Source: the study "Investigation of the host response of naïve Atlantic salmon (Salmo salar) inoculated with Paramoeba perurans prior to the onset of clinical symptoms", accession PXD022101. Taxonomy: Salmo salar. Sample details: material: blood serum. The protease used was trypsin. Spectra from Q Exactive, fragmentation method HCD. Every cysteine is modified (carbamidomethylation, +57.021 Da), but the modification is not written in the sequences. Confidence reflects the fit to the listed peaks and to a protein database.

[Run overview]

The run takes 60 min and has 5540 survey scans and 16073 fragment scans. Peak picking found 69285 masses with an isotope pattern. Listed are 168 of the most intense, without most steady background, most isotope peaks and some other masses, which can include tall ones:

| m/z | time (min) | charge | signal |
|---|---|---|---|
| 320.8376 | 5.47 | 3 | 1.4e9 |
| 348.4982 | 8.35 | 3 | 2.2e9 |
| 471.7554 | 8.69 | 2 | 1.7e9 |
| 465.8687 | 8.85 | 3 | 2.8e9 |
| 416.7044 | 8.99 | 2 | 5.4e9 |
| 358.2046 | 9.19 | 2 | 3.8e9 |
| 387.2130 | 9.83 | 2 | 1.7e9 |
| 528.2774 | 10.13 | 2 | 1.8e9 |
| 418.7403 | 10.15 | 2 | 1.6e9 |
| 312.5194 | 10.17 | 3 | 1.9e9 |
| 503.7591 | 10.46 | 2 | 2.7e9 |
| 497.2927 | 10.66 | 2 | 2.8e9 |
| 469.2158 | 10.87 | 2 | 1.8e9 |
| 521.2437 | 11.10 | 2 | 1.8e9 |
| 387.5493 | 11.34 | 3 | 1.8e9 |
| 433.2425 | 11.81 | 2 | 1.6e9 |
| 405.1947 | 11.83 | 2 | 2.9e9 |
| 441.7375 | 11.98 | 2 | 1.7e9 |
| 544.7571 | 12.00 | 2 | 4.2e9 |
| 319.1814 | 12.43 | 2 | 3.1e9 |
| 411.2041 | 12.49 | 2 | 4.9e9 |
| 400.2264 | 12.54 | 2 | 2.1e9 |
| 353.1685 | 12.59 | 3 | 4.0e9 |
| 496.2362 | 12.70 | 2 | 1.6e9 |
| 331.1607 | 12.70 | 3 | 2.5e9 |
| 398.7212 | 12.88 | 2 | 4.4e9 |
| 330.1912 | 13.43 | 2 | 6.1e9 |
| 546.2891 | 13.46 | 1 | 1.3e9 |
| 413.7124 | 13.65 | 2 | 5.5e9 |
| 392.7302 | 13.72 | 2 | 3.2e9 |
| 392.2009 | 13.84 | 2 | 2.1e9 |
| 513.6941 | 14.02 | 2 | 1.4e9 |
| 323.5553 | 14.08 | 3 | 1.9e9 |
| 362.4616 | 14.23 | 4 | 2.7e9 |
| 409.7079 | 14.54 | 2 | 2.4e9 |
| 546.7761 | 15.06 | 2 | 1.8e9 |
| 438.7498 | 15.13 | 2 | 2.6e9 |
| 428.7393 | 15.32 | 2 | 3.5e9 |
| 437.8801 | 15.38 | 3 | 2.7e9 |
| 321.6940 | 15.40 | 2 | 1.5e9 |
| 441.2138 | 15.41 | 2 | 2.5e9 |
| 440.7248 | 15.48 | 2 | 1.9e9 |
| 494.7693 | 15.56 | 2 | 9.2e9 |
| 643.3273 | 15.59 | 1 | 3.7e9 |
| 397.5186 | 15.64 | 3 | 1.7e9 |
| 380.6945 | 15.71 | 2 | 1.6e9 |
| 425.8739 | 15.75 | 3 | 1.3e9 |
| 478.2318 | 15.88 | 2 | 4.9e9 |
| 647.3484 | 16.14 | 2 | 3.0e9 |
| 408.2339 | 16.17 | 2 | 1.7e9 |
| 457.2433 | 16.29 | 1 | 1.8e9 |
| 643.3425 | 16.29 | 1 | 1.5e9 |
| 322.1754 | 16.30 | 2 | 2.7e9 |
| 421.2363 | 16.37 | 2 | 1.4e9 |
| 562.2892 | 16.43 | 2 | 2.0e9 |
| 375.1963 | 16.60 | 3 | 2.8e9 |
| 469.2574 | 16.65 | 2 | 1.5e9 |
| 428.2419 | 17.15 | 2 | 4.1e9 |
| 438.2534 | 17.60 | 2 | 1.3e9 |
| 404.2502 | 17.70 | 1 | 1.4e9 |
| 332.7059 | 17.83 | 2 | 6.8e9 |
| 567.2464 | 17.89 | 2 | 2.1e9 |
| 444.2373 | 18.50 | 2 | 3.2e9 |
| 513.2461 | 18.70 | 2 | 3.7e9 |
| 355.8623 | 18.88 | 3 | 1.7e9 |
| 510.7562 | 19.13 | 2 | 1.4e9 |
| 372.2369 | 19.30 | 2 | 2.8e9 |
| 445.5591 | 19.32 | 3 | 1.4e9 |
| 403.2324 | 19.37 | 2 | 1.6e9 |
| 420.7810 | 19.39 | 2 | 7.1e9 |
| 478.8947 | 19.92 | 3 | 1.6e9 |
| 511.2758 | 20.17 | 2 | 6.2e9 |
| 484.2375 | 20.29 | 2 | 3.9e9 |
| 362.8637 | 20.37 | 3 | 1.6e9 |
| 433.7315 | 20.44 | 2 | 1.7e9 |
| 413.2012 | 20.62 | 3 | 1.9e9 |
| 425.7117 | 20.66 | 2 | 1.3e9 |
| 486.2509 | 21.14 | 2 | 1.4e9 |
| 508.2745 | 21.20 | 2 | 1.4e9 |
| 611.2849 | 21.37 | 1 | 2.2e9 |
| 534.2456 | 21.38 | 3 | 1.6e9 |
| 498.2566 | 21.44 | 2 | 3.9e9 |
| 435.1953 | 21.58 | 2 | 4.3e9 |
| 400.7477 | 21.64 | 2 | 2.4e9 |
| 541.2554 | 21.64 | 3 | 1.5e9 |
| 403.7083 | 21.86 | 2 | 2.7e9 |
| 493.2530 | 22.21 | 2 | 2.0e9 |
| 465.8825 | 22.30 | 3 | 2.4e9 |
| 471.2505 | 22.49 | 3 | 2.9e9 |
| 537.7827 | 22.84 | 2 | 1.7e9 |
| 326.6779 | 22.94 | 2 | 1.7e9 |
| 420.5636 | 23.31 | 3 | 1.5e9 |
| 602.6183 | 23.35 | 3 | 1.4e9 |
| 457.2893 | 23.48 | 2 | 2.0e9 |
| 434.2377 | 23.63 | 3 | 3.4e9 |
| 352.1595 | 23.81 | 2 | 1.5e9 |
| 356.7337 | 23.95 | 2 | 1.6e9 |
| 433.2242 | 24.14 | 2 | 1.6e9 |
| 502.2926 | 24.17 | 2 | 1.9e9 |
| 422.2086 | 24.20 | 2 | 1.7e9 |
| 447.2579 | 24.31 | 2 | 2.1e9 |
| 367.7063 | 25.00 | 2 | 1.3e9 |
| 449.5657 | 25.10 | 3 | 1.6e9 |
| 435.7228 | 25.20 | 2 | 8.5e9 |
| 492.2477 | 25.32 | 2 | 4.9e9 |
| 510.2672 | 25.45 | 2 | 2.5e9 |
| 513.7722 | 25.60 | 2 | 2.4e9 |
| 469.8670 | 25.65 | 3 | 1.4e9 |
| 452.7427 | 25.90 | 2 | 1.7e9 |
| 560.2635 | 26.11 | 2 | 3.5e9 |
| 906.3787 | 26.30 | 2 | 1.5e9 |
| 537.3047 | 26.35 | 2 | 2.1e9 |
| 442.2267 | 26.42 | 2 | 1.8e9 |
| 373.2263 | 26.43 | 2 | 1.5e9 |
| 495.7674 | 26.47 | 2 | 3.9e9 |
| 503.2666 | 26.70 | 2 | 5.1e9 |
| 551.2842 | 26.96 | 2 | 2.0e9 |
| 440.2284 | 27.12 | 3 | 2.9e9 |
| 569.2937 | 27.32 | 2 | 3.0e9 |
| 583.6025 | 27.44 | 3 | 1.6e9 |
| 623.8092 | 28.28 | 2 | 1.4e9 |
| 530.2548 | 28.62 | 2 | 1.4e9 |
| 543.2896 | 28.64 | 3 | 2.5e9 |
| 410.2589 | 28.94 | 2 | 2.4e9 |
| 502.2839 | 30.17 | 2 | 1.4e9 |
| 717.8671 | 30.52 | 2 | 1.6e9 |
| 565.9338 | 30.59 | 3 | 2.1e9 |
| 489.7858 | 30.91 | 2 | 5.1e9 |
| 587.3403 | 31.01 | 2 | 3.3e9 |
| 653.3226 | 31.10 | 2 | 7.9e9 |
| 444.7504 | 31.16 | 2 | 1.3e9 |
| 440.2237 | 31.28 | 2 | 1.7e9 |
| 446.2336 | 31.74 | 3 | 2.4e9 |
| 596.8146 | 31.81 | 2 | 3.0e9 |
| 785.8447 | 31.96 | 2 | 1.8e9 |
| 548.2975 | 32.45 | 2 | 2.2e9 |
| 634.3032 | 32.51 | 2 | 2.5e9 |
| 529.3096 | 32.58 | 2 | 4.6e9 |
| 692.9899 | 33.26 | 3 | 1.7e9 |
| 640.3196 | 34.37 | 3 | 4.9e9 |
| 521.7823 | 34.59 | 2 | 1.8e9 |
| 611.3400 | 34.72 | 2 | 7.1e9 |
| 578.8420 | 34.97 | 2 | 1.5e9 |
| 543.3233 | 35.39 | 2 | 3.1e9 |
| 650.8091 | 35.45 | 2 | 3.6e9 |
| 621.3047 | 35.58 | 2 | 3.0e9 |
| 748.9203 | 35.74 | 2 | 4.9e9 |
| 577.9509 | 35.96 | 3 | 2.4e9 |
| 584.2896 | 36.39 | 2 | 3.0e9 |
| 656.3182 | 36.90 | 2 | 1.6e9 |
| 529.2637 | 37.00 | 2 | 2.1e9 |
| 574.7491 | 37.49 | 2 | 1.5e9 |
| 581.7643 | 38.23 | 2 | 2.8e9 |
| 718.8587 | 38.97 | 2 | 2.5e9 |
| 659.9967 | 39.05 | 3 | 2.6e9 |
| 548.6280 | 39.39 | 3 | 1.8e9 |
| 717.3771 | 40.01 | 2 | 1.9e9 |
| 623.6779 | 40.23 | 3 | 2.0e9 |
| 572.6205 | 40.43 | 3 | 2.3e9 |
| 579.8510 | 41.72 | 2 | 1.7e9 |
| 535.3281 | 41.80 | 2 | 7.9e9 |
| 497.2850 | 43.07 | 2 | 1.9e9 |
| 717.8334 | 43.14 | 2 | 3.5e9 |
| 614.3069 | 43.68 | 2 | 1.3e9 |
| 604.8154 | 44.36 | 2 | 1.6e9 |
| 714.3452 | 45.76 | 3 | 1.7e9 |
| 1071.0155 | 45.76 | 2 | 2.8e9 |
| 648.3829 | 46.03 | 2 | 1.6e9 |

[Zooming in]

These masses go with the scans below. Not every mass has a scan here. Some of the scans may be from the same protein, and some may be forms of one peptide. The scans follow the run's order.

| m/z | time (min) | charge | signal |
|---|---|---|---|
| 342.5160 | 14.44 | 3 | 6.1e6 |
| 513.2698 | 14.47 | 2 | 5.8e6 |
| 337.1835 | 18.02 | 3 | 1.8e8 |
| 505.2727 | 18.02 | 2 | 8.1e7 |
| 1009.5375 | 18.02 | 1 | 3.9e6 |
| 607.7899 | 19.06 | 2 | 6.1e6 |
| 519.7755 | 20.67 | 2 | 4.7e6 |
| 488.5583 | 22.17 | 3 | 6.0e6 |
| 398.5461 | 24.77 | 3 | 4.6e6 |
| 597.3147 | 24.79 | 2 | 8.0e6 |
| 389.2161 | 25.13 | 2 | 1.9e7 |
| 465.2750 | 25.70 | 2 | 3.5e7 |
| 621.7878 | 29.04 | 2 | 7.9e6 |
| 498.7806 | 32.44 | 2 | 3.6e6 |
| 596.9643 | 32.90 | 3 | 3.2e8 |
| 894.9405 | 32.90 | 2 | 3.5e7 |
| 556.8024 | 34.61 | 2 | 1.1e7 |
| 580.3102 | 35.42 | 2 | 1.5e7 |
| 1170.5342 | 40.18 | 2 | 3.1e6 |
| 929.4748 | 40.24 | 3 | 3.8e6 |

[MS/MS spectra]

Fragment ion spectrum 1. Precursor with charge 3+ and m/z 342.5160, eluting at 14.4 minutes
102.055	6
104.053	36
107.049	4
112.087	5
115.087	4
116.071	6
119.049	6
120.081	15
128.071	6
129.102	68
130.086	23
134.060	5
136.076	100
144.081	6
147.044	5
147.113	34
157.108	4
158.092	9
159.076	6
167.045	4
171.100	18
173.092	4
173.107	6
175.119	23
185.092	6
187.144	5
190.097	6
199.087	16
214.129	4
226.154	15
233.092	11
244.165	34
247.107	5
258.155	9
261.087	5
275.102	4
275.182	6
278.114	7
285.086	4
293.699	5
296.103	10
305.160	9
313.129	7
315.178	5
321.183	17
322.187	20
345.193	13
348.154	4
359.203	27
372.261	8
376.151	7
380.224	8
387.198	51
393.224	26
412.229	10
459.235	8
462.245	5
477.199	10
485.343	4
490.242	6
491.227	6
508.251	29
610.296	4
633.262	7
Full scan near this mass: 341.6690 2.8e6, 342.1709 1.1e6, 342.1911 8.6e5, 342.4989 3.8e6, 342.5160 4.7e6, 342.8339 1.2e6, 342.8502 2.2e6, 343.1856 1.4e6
Assignment: M(ox)EYTLKPK, probability 0.99
Source protein: Beta-2-glycoprotein 1 (LOC106585643, A0A1S3PIP9)
Fragment assignments: [(102.055, "imm E"), (104.053, "imm M"), (129.102, "y1-H2O"), (130.086, "y1-NH3"), (136.076, "imm Y"), (147.113, "y1"), (226.154, "y2-H2O"), (244.165, "y2"), (293.699, "y5 2+"), (321.183, "p-CH4SO 3+"), (372.261, "y3"), (376.151, "b3-CH4SO"), (477.199, "b4-CH4SO"), (485.343, "y4")]
Apparently also in the isolation window: RTEMDAFR [z=3] - y1 175.119, b2 258.155, y2 322.187, b3 387.198, y3 393.224, y4 508.251, b5 633.262

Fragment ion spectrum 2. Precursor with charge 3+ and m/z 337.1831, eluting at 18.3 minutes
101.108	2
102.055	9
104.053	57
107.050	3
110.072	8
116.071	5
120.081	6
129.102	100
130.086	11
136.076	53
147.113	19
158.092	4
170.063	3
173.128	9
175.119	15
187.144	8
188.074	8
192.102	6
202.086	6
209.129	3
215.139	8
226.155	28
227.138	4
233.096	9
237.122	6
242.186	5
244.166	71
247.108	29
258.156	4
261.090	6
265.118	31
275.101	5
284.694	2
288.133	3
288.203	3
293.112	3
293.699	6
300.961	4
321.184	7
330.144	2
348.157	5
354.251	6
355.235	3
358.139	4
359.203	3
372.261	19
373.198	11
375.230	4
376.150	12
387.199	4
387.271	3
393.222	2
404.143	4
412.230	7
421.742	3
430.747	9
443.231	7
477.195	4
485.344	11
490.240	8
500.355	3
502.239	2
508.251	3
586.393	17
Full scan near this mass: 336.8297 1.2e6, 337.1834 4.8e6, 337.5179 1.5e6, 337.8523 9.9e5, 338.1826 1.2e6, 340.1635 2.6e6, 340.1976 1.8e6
Against scan 1, this peptide measures about 16.00 Da lighter. The peaks in common include that scan's y1, y2, y3, y4 and y5 2+.
Assignment: MEYTLKPK, probability 0.99
Source protein: Beta-2-glycoprotein 1 (LOC106585643, A0A1S3PIP9)
Fragment assignments: [(101.108, "imm K"), (102.055, "imm E"), (104.053, "imm M"), (129.102, "y1-H2O"), (130.086, "y1-NH3"), (136.076, "imm Y"), (147.113, "y1"), (187.144, "internal-TL-CO"), (215.139, "internal-TL"), (226.155, "y2-H2O"), (227.138, "y2-NH3"), (233.096, "a2"), (237.122, "internal-YT-CO"), (242.186, "internal-LK"), (244.166, "y2"), (247.108, "internal-YT-H2O"), (261.090, "b2"), (265.118, "internal-YT"), (275.101, "internal-EY-H2O"), (284.694, "y5-H2O 2+"), (293.112, "internal-EY"), (293.699, "y5 2+"), (354.251, "y3-H2O"), (355.235, "y3-NH3"), (372.261, "y3"), (375.230, "y6 2+"), (430.747, "y7-H2O 2+"), (485.344, "y4"), (586.393, "y5")]

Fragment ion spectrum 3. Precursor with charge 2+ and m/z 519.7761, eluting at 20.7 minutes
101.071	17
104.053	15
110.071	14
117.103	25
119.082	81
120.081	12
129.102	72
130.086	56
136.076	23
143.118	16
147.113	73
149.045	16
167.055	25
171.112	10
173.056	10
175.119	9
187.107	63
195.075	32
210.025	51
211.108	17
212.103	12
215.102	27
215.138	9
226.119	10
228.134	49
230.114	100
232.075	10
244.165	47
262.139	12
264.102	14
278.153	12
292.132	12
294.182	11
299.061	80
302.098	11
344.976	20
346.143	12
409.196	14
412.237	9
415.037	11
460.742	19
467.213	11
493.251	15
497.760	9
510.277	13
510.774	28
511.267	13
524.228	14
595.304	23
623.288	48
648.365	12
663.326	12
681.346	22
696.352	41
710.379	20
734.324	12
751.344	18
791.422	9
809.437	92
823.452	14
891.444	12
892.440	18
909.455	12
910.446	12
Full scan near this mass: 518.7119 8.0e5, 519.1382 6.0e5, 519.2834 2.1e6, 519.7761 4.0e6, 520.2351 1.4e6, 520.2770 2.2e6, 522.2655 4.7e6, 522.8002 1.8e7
Assignment: TQITPLTDK with a sodium ion in place of a proton (+21.982 Da) (unlocalised), probability 0.90
Source protein: Type-4 ice-structuring protein LS-12 (AFP4, B5XDA4)
Fragment assignments: [(101.071, "imm Q"), (129.102, "y1-H2O"), (130.086, "y1-NH3"), (147.113, "y1"), (212.103, "b2-H2O"), (230.114, "b2"), (460.742, "y8-NH3 2+"), (510.774, "p-H2O 2+"), (511.267, "p-NH3 2+"), (595.304, "y5"), (696.352, "y6"), (791.422, "y7-H2O"), (809.437, "y7"), (892.440, "b8")]

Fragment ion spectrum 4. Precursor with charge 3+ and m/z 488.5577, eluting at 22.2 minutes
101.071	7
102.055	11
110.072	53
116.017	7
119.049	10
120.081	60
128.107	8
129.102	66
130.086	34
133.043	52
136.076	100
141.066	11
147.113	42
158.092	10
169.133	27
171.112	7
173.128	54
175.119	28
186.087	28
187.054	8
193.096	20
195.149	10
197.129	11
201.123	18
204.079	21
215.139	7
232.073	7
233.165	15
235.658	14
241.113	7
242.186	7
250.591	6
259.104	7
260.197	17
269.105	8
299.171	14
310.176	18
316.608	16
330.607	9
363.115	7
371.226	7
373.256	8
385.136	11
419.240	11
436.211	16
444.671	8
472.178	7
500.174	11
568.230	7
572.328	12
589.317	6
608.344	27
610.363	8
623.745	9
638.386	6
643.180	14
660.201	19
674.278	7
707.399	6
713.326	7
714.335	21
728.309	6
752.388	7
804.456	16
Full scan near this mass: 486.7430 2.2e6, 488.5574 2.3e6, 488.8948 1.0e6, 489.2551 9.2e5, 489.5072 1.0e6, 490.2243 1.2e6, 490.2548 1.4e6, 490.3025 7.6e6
Assignment: CAMHCPVGQLYK, probability 0.99
Source protein: von Willebrand factor (vwf, A0ABM3CDC4)
Fragment assignments: [(101.071, "imm Q"), (110.072, "imm H"), (129.102, "y1-H2O"), (130.086, "y1-NH3"), (133.043, "a1"), (136.076, "imm Y"), (147.113, "y1"), (204.079, "a2"), (232.073, "b2"), (250.591, "b4 2+"), (299.171, "internal-GQL"), (310.176, "y2"), (330.607, "b5 2+"), (363.115, "b3"), (472.178, "a4"), (500.174, "b4"), (608.344, "y5"), (660.201, "b5"), (707.399, "y6"), (804.456, "y7")]

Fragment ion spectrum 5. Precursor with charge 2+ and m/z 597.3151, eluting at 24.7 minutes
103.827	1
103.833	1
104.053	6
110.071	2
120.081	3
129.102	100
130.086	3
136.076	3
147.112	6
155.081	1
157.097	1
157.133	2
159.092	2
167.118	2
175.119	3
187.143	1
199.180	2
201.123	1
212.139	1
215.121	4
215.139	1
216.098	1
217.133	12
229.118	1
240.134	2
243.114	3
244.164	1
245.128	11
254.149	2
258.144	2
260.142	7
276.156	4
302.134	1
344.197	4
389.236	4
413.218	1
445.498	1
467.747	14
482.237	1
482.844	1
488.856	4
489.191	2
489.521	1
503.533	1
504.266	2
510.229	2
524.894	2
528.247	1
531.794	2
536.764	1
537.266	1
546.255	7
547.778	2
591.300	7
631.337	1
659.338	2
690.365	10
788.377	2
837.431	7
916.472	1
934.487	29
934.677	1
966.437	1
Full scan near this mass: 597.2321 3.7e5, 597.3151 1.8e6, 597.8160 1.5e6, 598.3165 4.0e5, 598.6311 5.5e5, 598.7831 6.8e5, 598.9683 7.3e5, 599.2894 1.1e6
Assignment: MKPFVSDIEK, probability 0.99
Source protein: Type-4 ice-structuring protein LS-12 (AFP4, B5XDA4)
Fragment assignments: [(104.053, "imm M"), (120.081, "imm F"), (129.102, "y1-H2O"), (130.086, "y1-NH3"), (147.112, "y1"), (243.114, "b2-NH3"), (258.144, "y2-H2O"), (260.142, "b2"), (276.156, "y2"), (302.134, "internal-VSD"), (344.197, "internal-PFV"), (389.236, "y3"), (467.747, "y8 2+"), (504.266, "b4"), (531.794, "y9 2+"), (546.255, "internal-PFVSD"), (591.300, "y5"), (659.338, "internal-PFVSDI"), (690.365, "b6"), (837.431, "y7"), (916.472, "y8-H2O"), (934.487, "y8")]

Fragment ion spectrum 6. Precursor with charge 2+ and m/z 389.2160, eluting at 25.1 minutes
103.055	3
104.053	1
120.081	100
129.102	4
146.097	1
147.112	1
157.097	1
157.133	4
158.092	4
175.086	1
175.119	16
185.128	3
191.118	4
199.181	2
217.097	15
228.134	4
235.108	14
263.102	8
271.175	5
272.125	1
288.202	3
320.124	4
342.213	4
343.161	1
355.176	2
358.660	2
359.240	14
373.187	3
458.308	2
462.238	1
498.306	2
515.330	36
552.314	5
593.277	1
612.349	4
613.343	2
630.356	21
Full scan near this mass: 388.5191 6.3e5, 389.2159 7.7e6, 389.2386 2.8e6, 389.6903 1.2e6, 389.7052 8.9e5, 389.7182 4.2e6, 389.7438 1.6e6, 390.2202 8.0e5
Assignment: FDGVALR, probability 0.99
Source protein: von Willebrand factor (vwf, A0ABM3CDC4)
Fragment assignments: [(120.081, "imm F"), (129.102, "internal-GV-CO"), (157.097, "internal-GV"), (157.133, "internal-AL-CO"), (158.092, "y1-NH3"), (175.119, "y1"), (185.128, "internal-AL"), (228.134, "internal-GVA"), (235.108, "a2"), (263.102, "b2"), (271.175, "y2-NH3"), (272.125, "internal-DGV"), (288.202, "y2"), (320.124, "b3"), (342.213, "y3-NH3"), (343.161, "internal-DGVA"), (359.240, "y3"), (458.308, "y4"), (498.306, "y5-NH3"), (515.330, "y5"), (612.349, "y6-H2O"), (630.356, "y6")]

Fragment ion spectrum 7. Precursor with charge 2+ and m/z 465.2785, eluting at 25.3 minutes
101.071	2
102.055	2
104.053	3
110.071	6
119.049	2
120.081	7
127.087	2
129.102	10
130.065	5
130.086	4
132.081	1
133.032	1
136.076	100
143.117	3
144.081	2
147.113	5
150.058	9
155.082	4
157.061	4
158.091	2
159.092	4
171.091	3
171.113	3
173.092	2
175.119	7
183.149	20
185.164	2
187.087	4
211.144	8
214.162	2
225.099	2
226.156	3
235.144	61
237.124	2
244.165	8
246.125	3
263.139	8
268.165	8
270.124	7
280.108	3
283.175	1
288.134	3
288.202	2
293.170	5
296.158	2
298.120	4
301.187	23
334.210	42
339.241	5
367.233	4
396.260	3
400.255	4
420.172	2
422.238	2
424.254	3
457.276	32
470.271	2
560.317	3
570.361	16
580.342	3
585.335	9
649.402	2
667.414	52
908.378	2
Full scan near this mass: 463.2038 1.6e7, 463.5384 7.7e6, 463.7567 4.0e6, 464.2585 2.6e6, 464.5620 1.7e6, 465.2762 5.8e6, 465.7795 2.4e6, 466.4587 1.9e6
Assignment: VYPIGVGPK, probability 0.99
Source protein: von Willebrand factor (vwf, A0ABM3CDC4)
Fragment assignments: [(127.087, "internal-GP-CO"), (129.102, "y1-H2O"), (130.086, "y1-NH3"), (136.076, "imm Y"), (143.117, "internal-IG-CO"), (147.113, "y1"), (155.082, "internal-GP"), (171.113, "internal-IG"), (183.149, "internal-PI-CO"), (211.144, "internal-PI"), (226.156, "y2-H2O"), (235.144, "a2"), (244.165, "y2"), (263.139, "b2"), (268.165, "internal-PIG"), (283.175, "y3-H2O"), (301.187, "y3"), (334.210, "y7 2+"), (367.233, "internal-PIGV"), (400.255, "y4"), (424.254, "internal-PIGVG"), (457.276, "y5"), (570.361, "y6"), (667.414, "y7")]

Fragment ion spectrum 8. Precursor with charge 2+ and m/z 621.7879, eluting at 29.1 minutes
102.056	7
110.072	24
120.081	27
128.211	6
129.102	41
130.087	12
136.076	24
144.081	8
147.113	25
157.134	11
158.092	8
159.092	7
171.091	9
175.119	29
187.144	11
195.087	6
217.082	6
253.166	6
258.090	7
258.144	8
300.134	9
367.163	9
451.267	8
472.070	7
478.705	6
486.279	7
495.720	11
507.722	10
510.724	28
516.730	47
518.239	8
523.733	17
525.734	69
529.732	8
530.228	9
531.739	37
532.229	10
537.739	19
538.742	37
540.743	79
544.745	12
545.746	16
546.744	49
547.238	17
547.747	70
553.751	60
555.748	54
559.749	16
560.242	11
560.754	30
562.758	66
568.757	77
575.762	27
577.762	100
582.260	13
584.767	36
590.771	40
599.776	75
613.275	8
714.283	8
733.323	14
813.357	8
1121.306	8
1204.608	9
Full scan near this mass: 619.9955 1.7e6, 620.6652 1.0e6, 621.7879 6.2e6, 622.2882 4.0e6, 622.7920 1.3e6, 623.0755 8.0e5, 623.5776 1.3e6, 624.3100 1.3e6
Assignment: unassigned

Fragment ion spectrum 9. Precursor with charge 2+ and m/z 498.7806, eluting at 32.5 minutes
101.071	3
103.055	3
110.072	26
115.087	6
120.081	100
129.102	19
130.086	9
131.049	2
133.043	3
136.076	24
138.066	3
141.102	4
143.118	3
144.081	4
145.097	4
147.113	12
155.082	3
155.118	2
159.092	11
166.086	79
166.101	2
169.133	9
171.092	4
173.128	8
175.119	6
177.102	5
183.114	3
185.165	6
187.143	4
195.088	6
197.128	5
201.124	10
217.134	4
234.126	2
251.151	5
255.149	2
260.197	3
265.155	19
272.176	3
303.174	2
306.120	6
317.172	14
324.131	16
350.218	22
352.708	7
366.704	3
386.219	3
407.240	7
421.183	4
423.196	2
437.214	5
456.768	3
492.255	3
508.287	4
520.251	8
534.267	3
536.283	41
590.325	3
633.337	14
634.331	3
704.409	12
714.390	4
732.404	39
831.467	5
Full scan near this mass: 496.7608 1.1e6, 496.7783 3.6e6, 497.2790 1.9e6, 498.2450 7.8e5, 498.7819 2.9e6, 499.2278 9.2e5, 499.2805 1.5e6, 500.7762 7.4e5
Assignment: VLHGEPVVF, probability 0.98
Source protein: Beta-2-glycoprotein 1 (LOC106585643, A0A1S3PIP9)
Fragment assignments: [(110.072, "imm H"), (120.081, "imm F"), (166.086, "y1"), (169.133, "internal-PV-CO"), (185.165, "a2"), (195.088, "internal-HG"), (197.128, "internal-PV"), (251.151, "internal-LH"), (265.155, "y2"), (306.120, "internal-HGE-H2O"), (317.172, "b6 2+"), (324.131, "internal-HGE"), (350.218, "b3"), (366.704, "b7 2+"), (407.240, "b4"), (421.183, "internal-HGEP"), (437.214, "internal-LHGE"), (508.287, "a5"), (536.283, "b5"), (633.337, "b6"), (704.409, "a7"), (714.390, "b7-H2O"), (732.404, "b7"), (831.467, "b8")]

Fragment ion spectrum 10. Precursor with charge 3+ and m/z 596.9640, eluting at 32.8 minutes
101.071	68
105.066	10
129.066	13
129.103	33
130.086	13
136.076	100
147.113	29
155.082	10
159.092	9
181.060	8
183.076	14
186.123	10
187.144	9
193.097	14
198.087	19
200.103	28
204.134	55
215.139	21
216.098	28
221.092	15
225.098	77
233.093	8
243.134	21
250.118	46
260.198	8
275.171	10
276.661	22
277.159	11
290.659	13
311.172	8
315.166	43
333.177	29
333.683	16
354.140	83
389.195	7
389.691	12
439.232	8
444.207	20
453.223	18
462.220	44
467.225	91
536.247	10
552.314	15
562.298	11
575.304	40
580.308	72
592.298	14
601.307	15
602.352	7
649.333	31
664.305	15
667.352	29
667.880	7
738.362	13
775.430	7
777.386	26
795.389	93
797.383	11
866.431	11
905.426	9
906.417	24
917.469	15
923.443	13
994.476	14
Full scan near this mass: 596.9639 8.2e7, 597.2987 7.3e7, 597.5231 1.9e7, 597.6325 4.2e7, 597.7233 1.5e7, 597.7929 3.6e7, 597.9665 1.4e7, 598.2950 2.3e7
Assignment: SHELISQAQGYLEEGK, probability 0.99
Source protein: Type-4 ice-structuring protein LS-12 (AFP4, B5XDA4)
Fragment assignments: [(101.071, "imm Q"), (129.103, "y1-H2O"), (130.086, "y1-NH3"), (136.076, "imm Y"), (147.113, "y1"), (186.123, "y2-H2O"), (193.097, "internal-GY-CO"), (198.087, "internal-SQ-H2O"), (200.103, "internal-QA"), (204.134, "y2"), (215.139, "internal-EL-CO"), (216.098, "internal-SQ"), (221.092, "internal-GY"), (225.098, "b2"), (243.134, "internal-EL"), (290.659, "b5 2+"), (315.166, "y3-H2O"), (333.177, "y3"), (354.140, "b3"), (389.195, "b7-H2O 2+"), (389.691, "b7-NH3 2+"), (439.232, "a4"), (444.207, "y4-H2O"), (453.223, "y8-H2O 2+"), (462.220, "y4"), (467.225, "b4"), (552.314, "a5"), (562.298, "b5-H2O"), (575.304, "y5"), (580.308, "b5"), (649.333, "b6-H2O"), (738.362, "y6"), (777.386, "b7-H2O"), (795.389, "b7"), (866.431, "b8"), (905.426, "y8-H2O"), (906.417, "y8-NH3"), (923.443, "y8")]

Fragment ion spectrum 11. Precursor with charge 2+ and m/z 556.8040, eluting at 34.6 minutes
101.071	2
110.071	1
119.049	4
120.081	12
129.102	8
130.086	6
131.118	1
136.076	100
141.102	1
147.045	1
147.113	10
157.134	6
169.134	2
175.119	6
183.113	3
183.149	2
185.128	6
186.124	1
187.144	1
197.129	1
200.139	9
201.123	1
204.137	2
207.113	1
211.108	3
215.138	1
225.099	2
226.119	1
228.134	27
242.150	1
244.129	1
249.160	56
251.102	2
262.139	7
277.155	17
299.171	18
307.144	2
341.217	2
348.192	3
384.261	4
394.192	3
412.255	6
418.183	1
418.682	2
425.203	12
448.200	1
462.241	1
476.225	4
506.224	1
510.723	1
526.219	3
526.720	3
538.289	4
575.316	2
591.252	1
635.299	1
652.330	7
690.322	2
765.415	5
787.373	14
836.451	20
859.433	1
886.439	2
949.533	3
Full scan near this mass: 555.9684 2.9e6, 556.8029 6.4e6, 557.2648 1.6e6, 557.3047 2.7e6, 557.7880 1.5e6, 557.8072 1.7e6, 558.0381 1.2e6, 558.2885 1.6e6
Assignment: YLAINIYDK, probability 0.99
Source protein: von Willebrand factor (vwf, A0ABM3CDC4)
Fragment assignments: [(129.102, "y1-H2O"), (130.086, "y1-NH3"), (136.076, "imm Y"), (147.113, "y1"), (157.134, "internal-LA-CO"), (185.128, "internal-LA"), (244.129, "y2-H2O"), (249.160, "a2"), (262.139, "y2"), (277.155, "b2"), (299.171, "internal-AIN"), (341.217, "internal-INI"), (348.192, "b3"), (412.255, "internal-LAIN"), (425.203, "y3"), (506.224, "internal-NIYD"), (538.289, "y4"), (575.316, "b5"), (635.299, "y5-NH3"), (652.330, "y5"), (765.415, "y6"), (836.451, "y7"), (949.533, "y8")]
Apparently also in the isolation window: INVPVDWDR [z=2] - y1 175.119, b2 228.134, y3 476.225, y4 591.252, y5 690.322, y6 787.373, y7 886.439

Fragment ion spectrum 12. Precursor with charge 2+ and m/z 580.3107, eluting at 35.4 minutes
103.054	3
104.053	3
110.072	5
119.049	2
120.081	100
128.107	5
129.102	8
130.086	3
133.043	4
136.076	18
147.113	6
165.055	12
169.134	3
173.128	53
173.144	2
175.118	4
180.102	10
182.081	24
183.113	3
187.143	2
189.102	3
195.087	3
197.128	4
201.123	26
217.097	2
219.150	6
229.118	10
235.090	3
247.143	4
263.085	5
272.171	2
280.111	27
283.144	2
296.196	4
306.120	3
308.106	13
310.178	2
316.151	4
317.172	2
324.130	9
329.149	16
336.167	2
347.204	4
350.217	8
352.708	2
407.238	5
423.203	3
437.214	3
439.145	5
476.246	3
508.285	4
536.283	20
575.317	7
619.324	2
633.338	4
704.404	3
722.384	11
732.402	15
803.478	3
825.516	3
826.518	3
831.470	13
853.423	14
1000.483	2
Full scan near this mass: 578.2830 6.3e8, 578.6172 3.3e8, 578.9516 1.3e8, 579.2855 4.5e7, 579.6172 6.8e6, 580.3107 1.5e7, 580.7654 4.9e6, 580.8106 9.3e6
Relative to scan 9, this peptide measures about 163.06 Da heavier. The peaks in common include that scan's b3, b4, b5, b6, b6 2+, b7 and b8. Shifted by that mass: scan 9's y1 to 329.149 (y2 here).
Assignment: VLHGEPVVFY, probability 0.99
Source protein: Beta-2-glycoprotein 1 (LOC106585643, A0A1S3PIP9)
Fragment assignments: [(110.072, "imm H"), (120.081, "imm F"), (136.076, "imm Y"), (169.134, "internal-PV-CO"), (182.081, "y1"), (195.087, "internal-HG"), (197.128, "internal-PV"), (219.150, "internal-VF-CO"), (247.143, "internal-VF"), (296.196, "internal-PVV"), (306.120, "internal-HGE-H2O"), (317.172, "b6 2+"), (324.130, "internal-HGE"), (329.149, "y2"), (350.217, "b3"), (407.238, "b4"), (437.214, "internal-LHGE"), (508.285, "a5"), (536.283, "b5"), (633.338, "b6"), (704.404, "a7"), (732.402, "b7"), (803.478, "a8"), (831.470, "b8")]

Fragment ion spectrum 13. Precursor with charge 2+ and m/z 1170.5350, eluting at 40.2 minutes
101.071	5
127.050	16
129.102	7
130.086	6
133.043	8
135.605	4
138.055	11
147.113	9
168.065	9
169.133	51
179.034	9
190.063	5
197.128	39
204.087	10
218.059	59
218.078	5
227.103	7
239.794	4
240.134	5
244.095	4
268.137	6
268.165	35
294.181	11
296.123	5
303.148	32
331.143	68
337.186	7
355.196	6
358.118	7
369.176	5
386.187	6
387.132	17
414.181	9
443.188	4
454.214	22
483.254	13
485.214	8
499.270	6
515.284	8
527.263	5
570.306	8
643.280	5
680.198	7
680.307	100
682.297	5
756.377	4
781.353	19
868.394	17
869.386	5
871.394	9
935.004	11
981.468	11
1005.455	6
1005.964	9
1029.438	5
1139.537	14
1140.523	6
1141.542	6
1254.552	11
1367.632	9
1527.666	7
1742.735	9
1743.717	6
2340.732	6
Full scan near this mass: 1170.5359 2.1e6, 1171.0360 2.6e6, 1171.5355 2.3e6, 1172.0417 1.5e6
Assignment: CGIPVASQCIDGTLSTPECFK, probability 0.99
Source protein: Beta-2-glycoprotein 1 (LOC106585643, A0A1S3PIP9)
Fragment assignments: [(101.071, "imm Q"), (129.102, "y1-H2O"), (130.086, "y1-NH3"), (133.043, "a1"), (147.113, "y1"), (169.133, "internal-PV-CO"), (190.063, "a2"), (197.128, "internal-PV"), (218.059, "b2"), (227.103, "internal-PE"), (268.165, "internal-GIP"), (294.181, "y2"), (303.148, "a3"), (331.143, "b3"), (355.196, "internal-PVAS"), (387.132, "internal-PEC"), (454.214, "y3"), (483.254, "internal-PVASQ"), (499.270, "a5"), (527.263, "b5"), (680.307, "y5"), (781.353, "y6"), (868.394, "y7"), (981.468, "y8"), (1005.455, "y18 2+"), (1005.964, "y18 2+ M+1"), (1139.537, "y10"), (1254.552, "y11"), (1367.632, "y12"), (1527.666, "y13")]

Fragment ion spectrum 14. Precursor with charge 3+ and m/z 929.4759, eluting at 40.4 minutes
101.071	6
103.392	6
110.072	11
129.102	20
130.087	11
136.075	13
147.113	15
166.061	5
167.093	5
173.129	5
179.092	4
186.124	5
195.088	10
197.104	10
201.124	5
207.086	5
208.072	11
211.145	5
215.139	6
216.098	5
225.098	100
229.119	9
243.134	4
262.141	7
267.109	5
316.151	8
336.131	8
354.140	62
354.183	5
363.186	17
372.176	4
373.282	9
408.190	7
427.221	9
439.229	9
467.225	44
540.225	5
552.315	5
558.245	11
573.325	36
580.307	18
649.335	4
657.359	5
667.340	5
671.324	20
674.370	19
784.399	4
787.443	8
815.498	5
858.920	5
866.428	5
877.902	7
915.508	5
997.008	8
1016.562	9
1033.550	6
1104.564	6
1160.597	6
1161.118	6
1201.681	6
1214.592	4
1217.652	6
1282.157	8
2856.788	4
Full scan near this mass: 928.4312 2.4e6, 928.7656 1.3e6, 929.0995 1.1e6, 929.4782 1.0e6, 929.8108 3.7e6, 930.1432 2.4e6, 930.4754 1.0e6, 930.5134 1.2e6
Against scan 10, this peptide measures about 997.54 Da heavier. Shared peaks include scan 10's b2, b3, b4, b5, b8 and y1. Moved by the same mass: that scan's y2 to 1201.681 (y11 here).
Assignment: SHELISQAQGYLEEGKTQITPLTDK, probability 0.99
Source protein: Type-4 ice-structuring protein LS-12 (AFP4, B5XDA4)
Fragment assignments: [(101.071, "imm Q"), (110.072, "imm H"), (129.102, "y1-H2O"), (130.087, "y1-NH3"), (136.075, "imm Y"), (147.113, "y1"), (173.129, "internal-IS-CO"), (186.124, "internal-GK"), (197.104, "a2"), (201.124, "internal-IS"), (207.086, "b2-H2O"), (211.145, "internal-PL"), (215.139, "internal-IT"), (216.098, "internal-SQ"), (225.098, "b2"), (243.134, "internal-EL"), (262.141, "y2"), (267.109, "internal-HE"), (336.131, "b3-H2O"), (354.140, "b3"), (363.186, "y3"), (372.176, "internal-LEE"), (427.221, "internal-PLTD"), (439.229, "a4"), (467.225, "b4"), (552.315, "a5"), (573.325, "y5"), (580.307, "b5"), (649.335, "b6-H2O"), (657.359, "y12-NH3 2+"), (667.340, "b6"), (674.370, "y6"), (787.443, "y7"), (866.428, "b8"), (915.508, "y8"), (1016.562, "y9"), (1160.597, "y21 2+"), (1201.681, "y11"), (1214.592, "b11")]

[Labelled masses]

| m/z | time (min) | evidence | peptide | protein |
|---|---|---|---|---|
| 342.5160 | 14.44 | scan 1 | M(ox)EYTLKPK | Beta-2-glycoprotein 1 (A0A1S3PIP9) |
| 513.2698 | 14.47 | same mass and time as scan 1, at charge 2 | M(ox)EYTLKPK | Beta-2-glycoprotein 1 (A0A1S3PIP9) |
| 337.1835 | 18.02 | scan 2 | MEYTLKPK | Beta-2-glycoprotein 1 (A0A1S3PIP9) |
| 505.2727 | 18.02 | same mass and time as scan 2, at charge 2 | MEYTLKPK | Beta-2-glycoprotein 1 (A0A1S3PIP9) |
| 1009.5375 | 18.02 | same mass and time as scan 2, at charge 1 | MEYTLKPK | Beta-2-glycoprotein 1 (A0A1S3PIP9) |
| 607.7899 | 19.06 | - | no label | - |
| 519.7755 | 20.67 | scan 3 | TQITPLTDK with a sodium ion in place of a proton (+21.982 Da) (unlocalised) | AFP4 |
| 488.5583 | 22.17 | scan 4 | CAMHCPVGQLYK | vwf |
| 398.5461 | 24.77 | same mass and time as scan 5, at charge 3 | MKPFVSDIEK | AFP4 |
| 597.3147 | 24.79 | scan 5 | MKPFVSDIEK | AFP4 |
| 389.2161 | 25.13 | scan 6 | FDGVALR | vwf |
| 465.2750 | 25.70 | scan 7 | VYPIGVGPK | vwf |
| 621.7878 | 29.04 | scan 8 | no label | - |
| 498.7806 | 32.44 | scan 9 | VLHGEPVVF | Beta-2-glycoprotein 1 (A0A1S3PIP9) |
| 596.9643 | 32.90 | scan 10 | SHELISQAQGYLEEGK | AFP4 |
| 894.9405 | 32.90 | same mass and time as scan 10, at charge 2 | SHELISQAQGYLEEGK | AFP4 |
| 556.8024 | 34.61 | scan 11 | YLAINIYDK | vwf |
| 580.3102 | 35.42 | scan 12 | VLHGEPVVFY | Beta-2-glycoprotein 1 (A0A1S3PIP9) |
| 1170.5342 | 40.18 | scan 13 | CGIPVASQCIDGTLSTPECFK | Beta-2-glycoprotein 1 (A0A1S3PIP9) |
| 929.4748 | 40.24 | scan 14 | SHELISQAQGYLEEGKTQITPLTDK | AFP4 |

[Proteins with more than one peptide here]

- Scans 1, 2, 9, 12 and 13: 4 peptides of Beta-2-glycoprotein 1 (LOC106585643, A0A1S3PIP9). These scans cover residues 292-301, 309-329 and 334-341 of its 356 residues.
- Scans 3, 5, 10 and 14: 4 peptides of Type-4 ice-structuring protein LS-12 (AFP4, B5XDA4). These scans cover residues 47-71 and 83-92 of its 145 residues.
- Scans 4, 6, 7 and 11: 4 peptides of von Willebrand factor (vwf, A0ABM3CDC4). These scans cover residues 647-658, 1353-1361, 1659-1667 and 2020-2026 of its 2891 residues.